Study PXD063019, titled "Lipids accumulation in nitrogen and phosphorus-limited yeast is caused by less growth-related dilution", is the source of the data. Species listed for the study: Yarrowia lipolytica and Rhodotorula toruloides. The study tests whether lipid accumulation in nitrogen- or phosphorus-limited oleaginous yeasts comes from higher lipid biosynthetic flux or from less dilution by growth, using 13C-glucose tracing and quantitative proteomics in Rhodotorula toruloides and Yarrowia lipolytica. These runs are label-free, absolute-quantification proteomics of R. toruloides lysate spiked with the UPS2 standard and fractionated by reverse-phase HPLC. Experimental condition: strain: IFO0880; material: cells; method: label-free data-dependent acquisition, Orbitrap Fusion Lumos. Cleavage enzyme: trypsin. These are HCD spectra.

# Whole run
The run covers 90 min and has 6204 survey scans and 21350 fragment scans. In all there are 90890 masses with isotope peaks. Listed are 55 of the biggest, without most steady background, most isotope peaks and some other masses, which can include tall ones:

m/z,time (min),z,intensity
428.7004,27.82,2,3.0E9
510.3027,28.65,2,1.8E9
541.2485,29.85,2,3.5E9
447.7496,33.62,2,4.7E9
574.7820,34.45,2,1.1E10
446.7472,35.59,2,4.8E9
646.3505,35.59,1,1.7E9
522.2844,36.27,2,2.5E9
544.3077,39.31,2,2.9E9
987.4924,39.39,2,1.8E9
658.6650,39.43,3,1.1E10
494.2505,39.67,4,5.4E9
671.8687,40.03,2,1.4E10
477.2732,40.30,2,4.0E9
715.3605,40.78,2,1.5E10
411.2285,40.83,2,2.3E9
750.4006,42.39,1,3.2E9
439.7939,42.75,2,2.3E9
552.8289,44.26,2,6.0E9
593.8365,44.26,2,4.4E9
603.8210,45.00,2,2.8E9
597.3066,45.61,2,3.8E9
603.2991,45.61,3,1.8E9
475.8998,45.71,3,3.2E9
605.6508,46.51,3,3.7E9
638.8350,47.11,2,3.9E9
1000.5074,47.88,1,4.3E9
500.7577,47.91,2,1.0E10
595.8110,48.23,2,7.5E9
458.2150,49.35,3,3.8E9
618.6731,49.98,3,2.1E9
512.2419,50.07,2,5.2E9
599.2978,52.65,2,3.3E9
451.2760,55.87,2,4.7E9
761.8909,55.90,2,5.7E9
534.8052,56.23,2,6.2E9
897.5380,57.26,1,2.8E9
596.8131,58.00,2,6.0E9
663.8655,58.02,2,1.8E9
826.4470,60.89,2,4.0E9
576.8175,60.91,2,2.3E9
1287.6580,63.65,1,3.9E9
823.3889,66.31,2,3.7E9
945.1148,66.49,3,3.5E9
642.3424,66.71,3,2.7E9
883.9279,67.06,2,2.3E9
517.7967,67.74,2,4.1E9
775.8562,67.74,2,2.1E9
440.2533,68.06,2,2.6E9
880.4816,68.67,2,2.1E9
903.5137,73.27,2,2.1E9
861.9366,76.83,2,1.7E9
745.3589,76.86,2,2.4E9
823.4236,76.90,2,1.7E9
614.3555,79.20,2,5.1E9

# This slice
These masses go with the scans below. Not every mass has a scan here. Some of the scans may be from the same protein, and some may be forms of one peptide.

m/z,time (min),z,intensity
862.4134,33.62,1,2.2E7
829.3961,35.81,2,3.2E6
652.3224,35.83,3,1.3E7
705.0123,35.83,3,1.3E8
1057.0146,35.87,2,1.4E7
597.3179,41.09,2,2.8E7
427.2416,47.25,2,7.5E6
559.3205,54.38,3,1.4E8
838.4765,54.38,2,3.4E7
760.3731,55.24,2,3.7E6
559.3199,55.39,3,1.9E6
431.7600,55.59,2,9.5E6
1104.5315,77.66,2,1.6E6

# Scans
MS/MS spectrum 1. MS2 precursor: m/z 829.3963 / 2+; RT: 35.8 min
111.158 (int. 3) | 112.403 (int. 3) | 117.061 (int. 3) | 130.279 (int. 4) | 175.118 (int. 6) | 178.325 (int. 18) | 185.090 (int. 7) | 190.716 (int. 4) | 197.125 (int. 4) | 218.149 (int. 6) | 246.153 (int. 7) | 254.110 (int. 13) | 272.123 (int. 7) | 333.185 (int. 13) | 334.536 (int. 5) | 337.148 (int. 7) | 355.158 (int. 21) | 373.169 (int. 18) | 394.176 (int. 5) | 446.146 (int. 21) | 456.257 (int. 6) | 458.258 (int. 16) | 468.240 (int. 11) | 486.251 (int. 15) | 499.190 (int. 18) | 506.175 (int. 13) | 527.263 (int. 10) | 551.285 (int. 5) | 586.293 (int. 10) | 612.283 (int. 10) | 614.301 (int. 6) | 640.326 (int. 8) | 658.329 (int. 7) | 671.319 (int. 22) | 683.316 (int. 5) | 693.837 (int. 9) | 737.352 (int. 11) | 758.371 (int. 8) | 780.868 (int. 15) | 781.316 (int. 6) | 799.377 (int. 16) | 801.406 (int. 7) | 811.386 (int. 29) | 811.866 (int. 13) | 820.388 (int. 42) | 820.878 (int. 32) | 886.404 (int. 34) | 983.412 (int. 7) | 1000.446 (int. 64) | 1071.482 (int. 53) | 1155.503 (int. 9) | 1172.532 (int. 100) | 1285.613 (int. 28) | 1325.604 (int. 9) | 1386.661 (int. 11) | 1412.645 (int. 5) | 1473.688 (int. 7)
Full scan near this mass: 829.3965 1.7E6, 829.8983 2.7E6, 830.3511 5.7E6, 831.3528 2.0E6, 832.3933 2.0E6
First choice: PSSTLTANSQGSGHSAR
Probability: 99%
Peaks accounted for:
175.118	y(1)
246.153	y(2)
333.185	y(3)
527.263	y(5)
614.301	y(6)
671.319	y(7)
799.377	y(8)
886.404	y(9)
1000.446	y(10)
1071.482	y(11)
1172.532	y(12)
1285.613	y(13)
1386.661	y(14)
693.837	y(14)^2
1473.688	y(15)
737.352	y(15)^2
780.868	y(16)^2
185.090	b(2)
272.123	b(3)
373.169	b(4)
486.251	b(5)
658.329	b(7)
1325.604	b(14)
1412.645	b(15)
983.412	y(10)-17
1155.503	y(12)-17
254.110	b(3)-18
355.158	b(4)-18
468.240	b(5)-18
640.326	b(7)-18
458.258	a(5)
820.388	precursor-18^2
820.878	precursor-17^2

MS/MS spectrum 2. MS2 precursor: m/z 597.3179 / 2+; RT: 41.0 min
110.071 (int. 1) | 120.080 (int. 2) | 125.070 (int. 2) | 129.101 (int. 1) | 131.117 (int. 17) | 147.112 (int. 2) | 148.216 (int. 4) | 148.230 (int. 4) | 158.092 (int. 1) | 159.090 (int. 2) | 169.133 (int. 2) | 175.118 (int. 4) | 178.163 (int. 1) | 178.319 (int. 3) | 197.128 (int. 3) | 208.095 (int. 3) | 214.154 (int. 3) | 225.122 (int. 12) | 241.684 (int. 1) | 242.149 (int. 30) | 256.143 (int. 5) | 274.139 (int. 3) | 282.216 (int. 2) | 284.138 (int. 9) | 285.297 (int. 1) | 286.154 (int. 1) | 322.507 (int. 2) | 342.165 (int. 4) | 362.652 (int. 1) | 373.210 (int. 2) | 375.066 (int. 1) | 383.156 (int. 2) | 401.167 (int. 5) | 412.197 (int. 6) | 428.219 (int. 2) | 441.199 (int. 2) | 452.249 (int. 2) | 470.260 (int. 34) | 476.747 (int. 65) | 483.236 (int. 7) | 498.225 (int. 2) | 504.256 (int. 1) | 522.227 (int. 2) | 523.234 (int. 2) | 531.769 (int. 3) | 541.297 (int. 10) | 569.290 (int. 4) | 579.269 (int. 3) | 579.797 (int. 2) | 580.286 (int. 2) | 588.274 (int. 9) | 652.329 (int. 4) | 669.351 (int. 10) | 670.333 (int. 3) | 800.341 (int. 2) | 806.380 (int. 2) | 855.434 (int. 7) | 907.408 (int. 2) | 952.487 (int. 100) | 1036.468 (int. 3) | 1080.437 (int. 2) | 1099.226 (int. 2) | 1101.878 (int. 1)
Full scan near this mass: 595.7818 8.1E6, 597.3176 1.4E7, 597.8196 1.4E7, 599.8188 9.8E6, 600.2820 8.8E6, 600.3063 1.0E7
First choice: LQPWQAPPEK
Probability: 99%
Peaks accounted for:
147.112	y(1)
373.210	y(3)
470.260	y(4)
541.297	y(5)
669.351	y(6)
855.434	y(7)
428.219	y(7)^2
952.487	y(8)
476.747	y(8)^2
242.149	b(2)
129.101	y(1)-18
452.249	y(4)-18
652.329	y(6)-17
531.769	y(9)-18^2
225.122	b(2)-17
214.154	a(2)
256.143	internal-PW-28
284.138	internal-PW
412.197	internal-QPW
483.236	internal-PWQA
580.286	internal-PWQAP
159.090	immonium W

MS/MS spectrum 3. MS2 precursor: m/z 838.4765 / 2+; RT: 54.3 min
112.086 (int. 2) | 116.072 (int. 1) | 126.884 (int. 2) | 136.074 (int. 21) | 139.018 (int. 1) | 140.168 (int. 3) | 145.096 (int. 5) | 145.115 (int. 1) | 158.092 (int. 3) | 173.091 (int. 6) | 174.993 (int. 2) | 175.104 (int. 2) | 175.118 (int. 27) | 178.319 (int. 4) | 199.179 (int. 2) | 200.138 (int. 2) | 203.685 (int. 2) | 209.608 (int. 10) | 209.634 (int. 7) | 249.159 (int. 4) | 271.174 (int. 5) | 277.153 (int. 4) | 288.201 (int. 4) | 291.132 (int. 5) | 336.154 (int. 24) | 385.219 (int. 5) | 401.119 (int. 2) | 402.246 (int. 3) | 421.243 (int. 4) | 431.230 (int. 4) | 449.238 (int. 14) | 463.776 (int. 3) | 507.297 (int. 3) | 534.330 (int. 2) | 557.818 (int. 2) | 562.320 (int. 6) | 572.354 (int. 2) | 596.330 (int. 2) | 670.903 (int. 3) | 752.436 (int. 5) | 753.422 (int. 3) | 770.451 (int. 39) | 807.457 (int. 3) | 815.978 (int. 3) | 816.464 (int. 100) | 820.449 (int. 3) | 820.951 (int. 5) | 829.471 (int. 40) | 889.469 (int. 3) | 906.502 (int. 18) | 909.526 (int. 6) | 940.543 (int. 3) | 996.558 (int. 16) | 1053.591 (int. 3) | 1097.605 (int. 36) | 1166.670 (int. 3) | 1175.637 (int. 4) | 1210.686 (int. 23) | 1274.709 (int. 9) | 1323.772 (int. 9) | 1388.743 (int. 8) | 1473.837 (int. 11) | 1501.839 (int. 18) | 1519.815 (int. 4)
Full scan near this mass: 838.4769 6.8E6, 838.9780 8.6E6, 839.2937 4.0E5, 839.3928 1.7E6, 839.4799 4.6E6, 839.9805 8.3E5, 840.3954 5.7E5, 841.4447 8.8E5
First choice: TAYLLTSRPTAVNLR
Probability: 99%
Peaks accounted for:
175.118	y(1)
288.201	y(2)
402.246	y(3)
572.354	y(5)
770.451	y(7)
463.776	y(8)^2
507.297	y(9)^2
557.818	y(10)^2
670.903	y(12)^2
752.436	y(13)^2
173.091	b(2)
336.154	b(3)
449.238	b(4)
562.320	b(5)
906.502	b(8)
1175.637	b(11)
1274.709	b(12)
1388.743	b(13)
1501.839	b(14)
158.092	y(1)-17
271.174	y(2)-17
385.219	y(3)-17
753.422	y(7)-17
909.526	y(8)-17
996.558	y(9)-17
1097.605	y(10)-17
1210.686	y(11)-17
1323.772	y(12)-17
431.230	b(4)-18
889.469	b(8)-17
145.096	a(2)
421.243	a(4)
534.330	a(5)
1473.837	a(14)
829.471	precursor-18^2
249.159	internal-YL-28
277.153	internal-YL
112.086	immonium R-17
136.074	immonium Y

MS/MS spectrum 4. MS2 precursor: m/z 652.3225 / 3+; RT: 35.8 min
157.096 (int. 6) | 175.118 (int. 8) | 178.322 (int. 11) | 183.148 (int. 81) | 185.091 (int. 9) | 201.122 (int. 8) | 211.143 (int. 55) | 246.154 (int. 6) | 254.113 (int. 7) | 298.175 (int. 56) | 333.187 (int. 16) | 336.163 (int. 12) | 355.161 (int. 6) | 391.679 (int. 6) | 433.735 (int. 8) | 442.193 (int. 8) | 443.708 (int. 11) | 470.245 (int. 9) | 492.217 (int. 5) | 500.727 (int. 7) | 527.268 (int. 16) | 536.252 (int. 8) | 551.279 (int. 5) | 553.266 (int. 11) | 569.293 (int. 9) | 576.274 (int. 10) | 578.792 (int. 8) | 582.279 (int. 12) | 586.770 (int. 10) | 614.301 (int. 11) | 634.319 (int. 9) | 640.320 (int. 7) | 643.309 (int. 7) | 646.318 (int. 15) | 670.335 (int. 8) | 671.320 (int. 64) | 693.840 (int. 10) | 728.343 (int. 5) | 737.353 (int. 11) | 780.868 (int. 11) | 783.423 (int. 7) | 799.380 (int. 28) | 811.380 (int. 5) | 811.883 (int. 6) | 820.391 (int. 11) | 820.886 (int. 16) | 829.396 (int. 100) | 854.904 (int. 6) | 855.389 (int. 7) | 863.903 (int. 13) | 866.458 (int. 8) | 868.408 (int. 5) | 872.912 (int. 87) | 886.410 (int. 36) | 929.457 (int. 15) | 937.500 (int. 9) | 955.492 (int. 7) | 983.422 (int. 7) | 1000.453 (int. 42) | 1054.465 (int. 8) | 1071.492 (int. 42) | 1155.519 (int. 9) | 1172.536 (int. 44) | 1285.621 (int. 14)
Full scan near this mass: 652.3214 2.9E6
Against scan 1, the neutral mass is about 297.17 Da heavier. The two peak together, so the shorter may have broken off the longer in the ion source. Shared peaks include that scan's y(9), y(10), y(11), y(12), y(13), y(14)^2, y(15)^2 and y(16)^2. Shifted by that mass: scan 1's b(3) to 569.293 (b(6) here), b(4) to 670.335 (b(7) here), b(5) to 783.423 (b(8) here), b(7) to 955.492 (b(10) here).
First choice: PLSPSSTLTANSQGSGHSAR
Probability: 99%
Peaks accounted for:
175.118	y(1)
246.154	y(2)
333.187	y(3)
470.245	y(4)
527.268	y(5)
614.301	y(6)
671.320	y(7)
336.163	y(7)^2
799.380	y(8)
886.410	y(9)
443.708	y(9)^2
1000.453	y(10)
500.727	y(10)^2
1071.492	y(11)
536.252	y(11)^2
1172.536	y(12)
586.770	y(12)^2
1285.621	y(13)
643.309	y(13)^2
693.840	y(14)^2
737.353	y(15)^2
780.868	y(16)^2
829.396	y(17)^2
553.266	y(17)^3
872.912	y(18)^2
582.279	y(18)^3
929.457	y(19)^2
211.143	b(2)
298.175	b(3)
569.293	b(6)
670.335	b(7)
783.423	b(8)
955.492	b(10)
811.883	b(17)^2
391.679	y(8)-17^2
868.408	y(9)-18
983.422	y(10)-17
492.217	y(10)-17^2
1054.465	y(11)-17
1155.519	y(12)-17
634.319	y(13)-18^2
728.343	y(15)-18^2
820.391	y(17)-18^2
820.886	y(17)-17^2
863.903	y(18)-18^2
551.279	b(6)-18
866.458	b(9)-18
937.500	b(10)-18
183.148	a(2)
646.318	precursor-18^3
157.096	internal-SP-28
185.091	internal-SP
201.122	internal-LS

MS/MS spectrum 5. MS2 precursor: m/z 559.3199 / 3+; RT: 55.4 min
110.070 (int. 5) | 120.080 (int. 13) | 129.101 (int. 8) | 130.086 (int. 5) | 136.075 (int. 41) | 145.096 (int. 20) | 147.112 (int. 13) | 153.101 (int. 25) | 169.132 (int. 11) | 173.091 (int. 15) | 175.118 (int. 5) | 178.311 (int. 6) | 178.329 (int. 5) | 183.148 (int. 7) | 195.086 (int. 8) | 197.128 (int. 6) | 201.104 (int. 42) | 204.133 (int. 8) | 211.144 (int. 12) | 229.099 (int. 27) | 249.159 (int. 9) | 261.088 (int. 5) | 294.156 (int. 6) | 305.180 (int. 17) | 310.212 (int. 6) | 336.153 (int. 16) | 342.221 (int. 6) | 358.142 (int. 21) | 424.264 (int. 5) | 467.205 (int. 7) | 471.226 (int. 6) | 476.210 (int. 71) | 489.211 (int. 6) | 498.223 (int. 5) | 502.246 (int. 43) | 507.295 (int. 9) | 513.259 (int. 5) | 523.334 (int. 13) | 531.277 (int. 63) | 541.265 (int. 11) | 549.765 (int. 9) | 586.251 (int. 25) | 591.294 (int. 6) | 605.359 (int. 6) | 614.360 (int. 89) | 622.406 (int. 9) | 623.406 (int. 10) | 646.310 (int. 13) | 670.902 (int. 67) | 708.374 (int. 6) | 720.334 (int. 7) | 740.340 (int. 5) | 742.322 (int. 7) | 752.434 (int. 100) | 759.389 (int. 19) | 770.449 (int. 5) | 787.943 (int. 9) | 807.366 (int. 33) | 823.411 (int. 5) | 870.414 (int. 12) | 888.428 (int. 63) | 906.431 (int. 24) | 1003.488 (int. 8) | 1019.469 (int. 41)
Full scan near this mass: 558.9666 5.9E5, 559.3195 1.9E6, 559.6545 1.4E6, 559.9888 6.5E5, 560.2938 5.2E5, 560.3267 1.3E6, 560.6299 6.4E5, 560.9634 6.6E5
The same neutral mass as scan 3, in a different charge state. Shared peaks include scan 3's b(2), b(3), y(1), y(7), y(9)^2, y(12)^2 and y(13)^2.
First choice: TAYLLTSRPTAVNLR
Probability: 99%
Peaks accounted for:
175.118	y(1)
770.449	y(7)
507.295	y(9)^2
614.360	y(11)^2
670.902	y(12)^2
752.434	y(13)^2
173.091	b(2)
336.153	b(3)
605.359	y(11)-18^2
145.096	a(2)
136.075	immonium Y

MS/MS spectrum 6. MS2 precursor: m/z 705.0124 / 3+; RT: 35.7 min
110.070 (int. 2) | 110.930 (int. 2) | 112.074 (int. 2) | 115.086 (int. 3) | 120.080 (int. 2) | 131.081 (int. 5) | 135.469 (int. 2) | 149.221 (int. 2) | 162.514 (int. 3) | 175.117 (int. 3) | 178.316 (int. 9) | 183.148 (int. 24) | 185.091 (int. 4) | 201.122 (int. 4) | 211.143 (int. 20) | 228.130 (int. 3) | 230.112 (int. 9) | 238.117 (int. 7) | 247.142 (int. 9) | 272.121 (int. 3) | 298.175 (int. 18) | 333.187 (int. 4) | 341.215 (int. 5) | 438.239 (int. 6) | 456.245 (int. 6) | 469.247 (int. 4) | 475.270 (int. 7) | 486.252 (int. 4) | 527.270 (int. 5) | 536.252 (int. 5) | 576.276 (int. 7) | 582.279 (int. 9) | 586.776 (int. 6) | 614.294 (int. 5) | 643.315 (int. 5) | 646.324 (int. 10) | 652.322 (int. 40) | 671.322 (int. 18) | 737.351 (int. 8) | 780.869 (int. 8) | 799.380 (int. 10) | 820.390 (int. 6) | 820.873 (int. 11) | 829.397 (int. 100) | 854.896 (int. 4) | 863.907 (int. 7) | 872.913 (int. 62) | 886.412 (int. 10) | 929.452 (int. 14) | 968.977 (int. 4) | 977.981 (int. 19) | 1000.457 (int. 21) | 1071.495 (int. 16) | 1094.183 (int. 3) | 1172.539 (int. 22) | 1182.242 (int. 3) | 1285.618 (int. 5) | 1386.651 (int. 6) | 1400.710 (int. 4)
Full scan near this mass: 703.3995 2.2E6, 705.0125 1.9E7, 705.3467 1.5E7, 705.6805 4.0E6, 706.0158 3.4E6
Compared with scan 4, the neutral mass is about 158.07 Da heavier. The two peak together, so the shorter may have broken off the longer in the ion source. The peaks in common include scan 4's y(12)^2, y(13), y(13)^2, y(15)^2, y(16)^2, y(17)^2, y(18)^2 and y(19)^2. Moved by the same mass: that scan's b(3) to 456.245 (b(5) here).
First choice: GTPLSPSSTLTANSQGSGHSAR
Probability: 99%
Peaks accounted for:
175.117	y(1)
333.187	y(3)
527.270	y(5)
614.294	y(6)
671.322	y(7)
799.380	y(8)
886.412	y(9)
1000.457	y(10)
1071.495	y(11)
536.252	y(11)^2
1172.539	y(12)
586.776	y(12)^2
1285.618	y(13)
643.315	y(13)^2
1386.651	y(14)
737.351	y(15)^2
780.869	y(16)^2
829.397	y(17)^2
872.913	y(18)^2
929.452	y(19)^2
977.981	y(20)^2
652.322	y(20)^3
456.245	b(5)
820.390	y(17)-18^2
820.873	y(17)-17^2
863.907	y(18)-18^2
968.977	y(20)-18^2
238.117	b(3)-18
438.239	b(5)-18
131.081	a(2)
228.130	a(3)
183.148	internal-PL-28
185.091	internal-SP
201.122	internal-LS
211.143	internal-PL
298.175	internal-PLS
486.252	internal-PSSTL
110.070	immonium H

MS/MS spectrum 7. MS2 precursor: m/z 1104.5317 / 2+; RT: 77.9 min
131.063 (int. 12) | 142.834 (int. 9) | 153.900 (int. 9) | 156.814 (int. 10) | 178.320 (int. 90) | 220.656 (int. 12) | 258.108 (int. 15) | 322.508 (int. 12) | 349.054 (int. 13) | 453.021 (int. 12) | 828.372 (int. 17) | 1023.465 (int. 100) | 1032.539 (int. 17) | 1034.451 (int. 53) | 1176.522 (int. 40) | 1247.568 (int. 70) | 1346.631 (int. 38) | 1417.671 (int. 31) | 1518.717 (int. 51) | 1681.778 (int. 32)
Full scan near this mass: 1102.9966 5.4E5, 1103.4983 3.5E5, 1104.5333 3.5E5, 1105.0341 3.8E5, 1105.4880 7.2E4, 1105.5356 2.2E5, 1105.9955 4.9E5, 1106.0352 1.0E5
First choice: GEAVGLYTAVAAAGEGEGEMLGR
Probability: 90%
Peaks accounted for:
1034.451	y(10)
1176.522	y(12)
1247.568	y(13)
1346.631	y(14)
1518.717	y(16)
1681.778	y(17)
258.108	b(3)
1032.539	b(11)

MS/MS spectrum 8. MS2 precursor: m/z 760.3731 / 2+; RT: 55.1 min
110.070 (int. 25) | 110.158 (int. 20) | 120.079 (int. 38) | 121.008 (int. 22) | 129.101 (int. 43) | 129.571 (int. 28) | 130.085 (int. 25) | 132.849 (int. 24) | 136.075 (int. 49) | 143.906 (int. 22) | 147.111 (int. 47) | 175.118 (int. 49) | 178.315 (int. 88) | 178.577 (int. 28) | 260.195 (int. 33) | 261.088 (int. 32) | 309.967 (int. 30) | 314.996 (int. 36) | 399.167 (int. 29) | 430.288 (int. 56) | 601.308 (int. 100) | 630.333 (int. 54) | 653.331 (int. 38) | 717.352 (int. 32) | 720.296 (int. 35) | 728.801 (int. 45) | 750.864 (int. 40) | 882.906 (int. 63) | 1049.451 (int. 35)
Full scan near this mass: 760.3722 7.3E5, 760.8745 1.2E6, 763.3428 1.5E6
First choice: no reliable match

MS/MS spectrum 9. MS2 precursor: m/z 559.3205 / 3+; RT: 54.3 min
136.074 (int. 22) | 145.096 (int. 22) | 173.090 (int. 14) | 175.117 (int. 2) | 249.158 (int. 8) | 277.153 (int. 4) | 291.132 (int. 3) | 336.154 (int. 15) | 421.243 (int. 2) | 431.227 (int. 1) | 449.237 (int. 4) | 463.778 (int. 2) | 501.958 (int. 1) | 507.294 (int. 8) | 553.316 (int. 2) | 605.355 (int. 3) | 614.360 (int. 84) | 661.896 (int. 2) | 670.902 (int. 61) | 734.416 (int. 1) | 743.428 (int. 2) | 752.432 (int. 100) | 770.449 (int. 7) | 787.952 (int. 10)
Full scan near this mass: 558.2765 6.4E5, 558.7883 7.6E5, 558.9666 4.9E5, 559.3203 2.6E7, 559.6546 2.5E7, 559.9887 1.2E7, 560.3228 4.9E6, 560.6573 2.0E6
The same neutral mass as scan 3, in a different charge state and at about the same time. Recurring here: scan 3's b(3), b(4), y(1), y(7), y(8)^2, y(9)^2, y(12)^2 and y(13)^2.
First choice: TAYLLTSRPTAVNLR
Probability: 99%
Peaks accounted for:
175.117	y(1)
770.449	y(7)
463.778	y(8)^2
507.294	y(9)^2
614.360	y(11)^2
670.902	y(12)^2
752.432	y(13)^2
501.958	y(13)^3
787.952	y(14)^2
173.090	b(2)
336.154	b(3)
449.237	b(4)
605.355	y(11)-18^2
661.896	y(12)-18^2
743.428	y(13)-18^2
431.227	b(4)-18
145.096	a(2)
421.243	a(4)
553.316	precursor-18^3
249.158	internal-YL-28
277.153	internal-YL
136.074	immonium Y

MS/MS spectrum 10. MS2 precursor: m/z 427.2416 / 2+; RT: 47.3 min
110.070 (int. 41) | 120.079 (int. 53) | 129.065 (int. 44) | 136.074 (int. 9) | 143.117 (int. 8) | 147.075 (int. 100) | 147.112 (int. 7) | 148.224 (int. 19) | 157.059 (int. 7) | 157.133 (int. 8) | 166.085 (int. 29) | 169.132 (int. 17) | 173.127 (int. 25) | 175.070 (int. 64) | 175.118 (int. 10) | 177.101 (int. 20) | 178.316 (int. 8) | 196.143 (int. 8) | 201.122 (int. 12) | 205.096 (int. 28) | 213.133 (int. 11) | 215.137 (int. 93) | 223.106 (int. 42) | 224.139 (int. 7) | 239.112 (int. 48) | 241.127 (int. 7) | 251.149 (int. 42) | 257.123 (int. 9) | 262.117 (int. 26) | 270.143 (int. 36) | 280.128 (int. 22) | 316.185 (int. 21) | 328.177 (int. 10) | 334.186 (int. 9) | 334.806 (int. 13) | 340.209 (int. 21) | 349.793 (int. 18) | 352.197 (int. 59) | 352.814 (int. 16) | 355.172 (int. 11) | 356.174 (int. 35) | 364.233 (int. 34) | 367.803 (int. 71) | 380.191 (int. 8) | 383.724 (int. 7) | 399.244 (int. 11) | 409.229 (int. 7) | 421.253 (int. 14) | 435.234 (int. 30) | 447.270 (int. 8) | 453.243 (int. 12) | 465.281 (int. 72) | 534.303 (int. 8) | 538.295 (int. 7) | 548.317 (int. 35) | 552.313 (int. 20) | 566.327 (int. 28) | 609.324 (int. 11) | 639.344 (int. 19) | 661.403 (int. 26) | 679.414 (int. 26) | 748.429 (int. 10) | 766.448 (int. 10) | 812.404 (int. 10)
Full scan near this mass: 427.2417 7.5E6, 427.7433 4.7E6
First choice: ITSSLHPV
Probability: 98%
Peaks accounted for:
352.197	y(3)
465.281	y(4)
552.313	y(5)
215.137	b(2)
639.344	b(6)
334.186	y(3)-18
447.270	y(4)-18
534.303	y(5)-18
435.234	internal-SLHP
110.070	immonium H

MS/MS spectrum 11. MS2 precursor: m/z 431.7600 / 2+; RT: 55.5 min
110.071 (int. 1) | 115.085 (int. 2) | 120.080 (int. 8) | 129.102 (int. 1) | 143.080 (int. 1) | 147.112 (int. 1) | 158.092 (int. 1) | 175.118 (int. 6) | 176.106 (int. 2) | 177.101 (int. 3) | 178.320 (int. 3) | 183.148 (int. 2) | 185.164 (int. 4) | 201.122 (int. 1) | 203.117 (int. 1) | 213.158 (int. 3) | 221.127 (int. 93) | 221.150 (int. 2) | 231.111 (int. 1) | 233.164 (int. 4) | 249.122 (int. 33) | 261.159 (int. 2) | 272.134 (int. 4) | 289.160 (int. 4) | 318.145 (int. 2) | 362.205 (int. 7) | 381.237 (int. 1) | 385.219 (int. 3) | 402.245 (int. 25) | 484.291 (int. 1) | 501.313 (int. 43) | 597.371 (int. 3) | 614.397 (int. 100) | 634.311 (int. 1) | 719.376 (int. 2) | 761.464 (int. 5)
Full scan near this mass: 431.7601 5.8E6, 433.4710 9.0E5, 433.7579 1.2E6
First choice: TFLVLNR
Probability: 99%
Peaks accounted for:
175.118	y(1)
289.160	y(2)
402.245	y(3)
501.313	y(4)
614.397	y(5)
761.464	y(6)
381.237	y(6)^2
249.122	b(2)
362.205	b(3)
158.092	y(1)-17
272.134	y(2)-17
385.219	y(3)-17
484.291	y(4)-17
597.371	y(5)-17
231.111	b(2)-18
221.127	a(2)
185.164	internal-LV-28
213.158	internal-LV
233.164	internal-FL-28
261.159	internal-FL
120.080	immonium F

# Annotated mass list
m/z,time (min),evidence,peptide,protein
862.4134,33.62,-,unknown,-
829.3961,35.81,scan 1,PSSTLTANSQGSGHSAR,BY PROTMAP: gi|342321166|gb|EGU13101.1| Amidohydrolase family protein [Rhodotorula glutinis ATCC 204091] (A0A0K3CKJ7)
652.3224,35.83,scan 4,PLSPSSTLTANSQGSGHSAR,BY PROTMAP: gi|342321166|gb|EGU13101.1| Amidohydrolase family protein [Rhodotorula glutinis ATCC 204091] (A0A0K3CKJ7)
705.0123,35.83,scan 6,GTPLSPSSTLTANSQGSGHSAR,BY PROTMAP: gi|342321166|gb|EGU13101.1| Amidohydrolase family protein [Rhodotorula glutinis ATCC 204091] (A0A0K3CKJ7)
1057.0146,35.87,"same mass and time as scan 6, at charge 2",GTPLSPSSTLTANSQGSGHSAR,BY PROTMAP: gi|342321166|gb|EGU13101.1| Amidohydrolase family protein [Rhodotorula glutinis ATCC 204091] (A0A0K3CKJ7)
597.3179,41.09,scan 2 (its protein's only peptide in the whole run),LQPWQAPPEK,BY PROTMAP: gi|472581895|gb|EMS19603.1| BTB domain and ankyrin repeat containing protein [Rhodosporidium toruloides NP11] gi|647394941|emb|CDR36176.1| RHTO0S01e15918g1_1 [Rhodosporidium toruloides] (A0A0K3C7R2) (rests on one peptide)
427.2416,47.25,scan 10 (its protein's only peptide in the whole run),ITSSLHPV,Nuclear pore complex protein Nup85 (A0A0K3CAZ0) (rests on one peptide)
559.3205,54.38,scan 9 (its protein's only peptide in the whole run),TAYLLTSRPTAVNLR,Translation initiation factor eIF-2B subunit alpha/beta/delta-like protein (A0A0K3CCG3) (rests on one peptide)
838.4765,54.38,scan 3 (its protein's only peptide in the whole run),TAYLLTSRPTAVNLR,Translation initiation factor eIF-2B subunit alpha/beta/delta-like protein (A0A0K3CCG3) (rests on one peptide)
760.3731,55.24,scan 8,unknown,-
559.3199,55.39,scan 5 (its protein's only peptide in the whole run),TAYLLTSRPTAVNLR,Translation initiation factor eIF-2B subunit alpha/beta/delta-like protein (A0A0K3CCG3) (rests on one peptide)
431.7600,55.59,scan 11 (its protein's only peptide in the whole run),TFLVLNR,RNase III domain-containing protein (A0A2T0ACZ2) (rests on one peptide)
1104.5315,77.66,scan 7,GEAVGLYTAVAAAGEGEGEMLGR,Putative ATP-binding cassette ABC transporter (A0A0K3CG85)

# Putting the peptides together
- Scans 1, 4 and 6: 3 peptides of BY PROTMAP: gi|342321166|gb|EGU13101.1| Amidohydrolase family protein [Rhodotorula glutinis ATCC 204091] (FGENESH: predicted gene_12.210, A0A0K3CKJ7). These scans cover residues 125-146 of its 938 residues.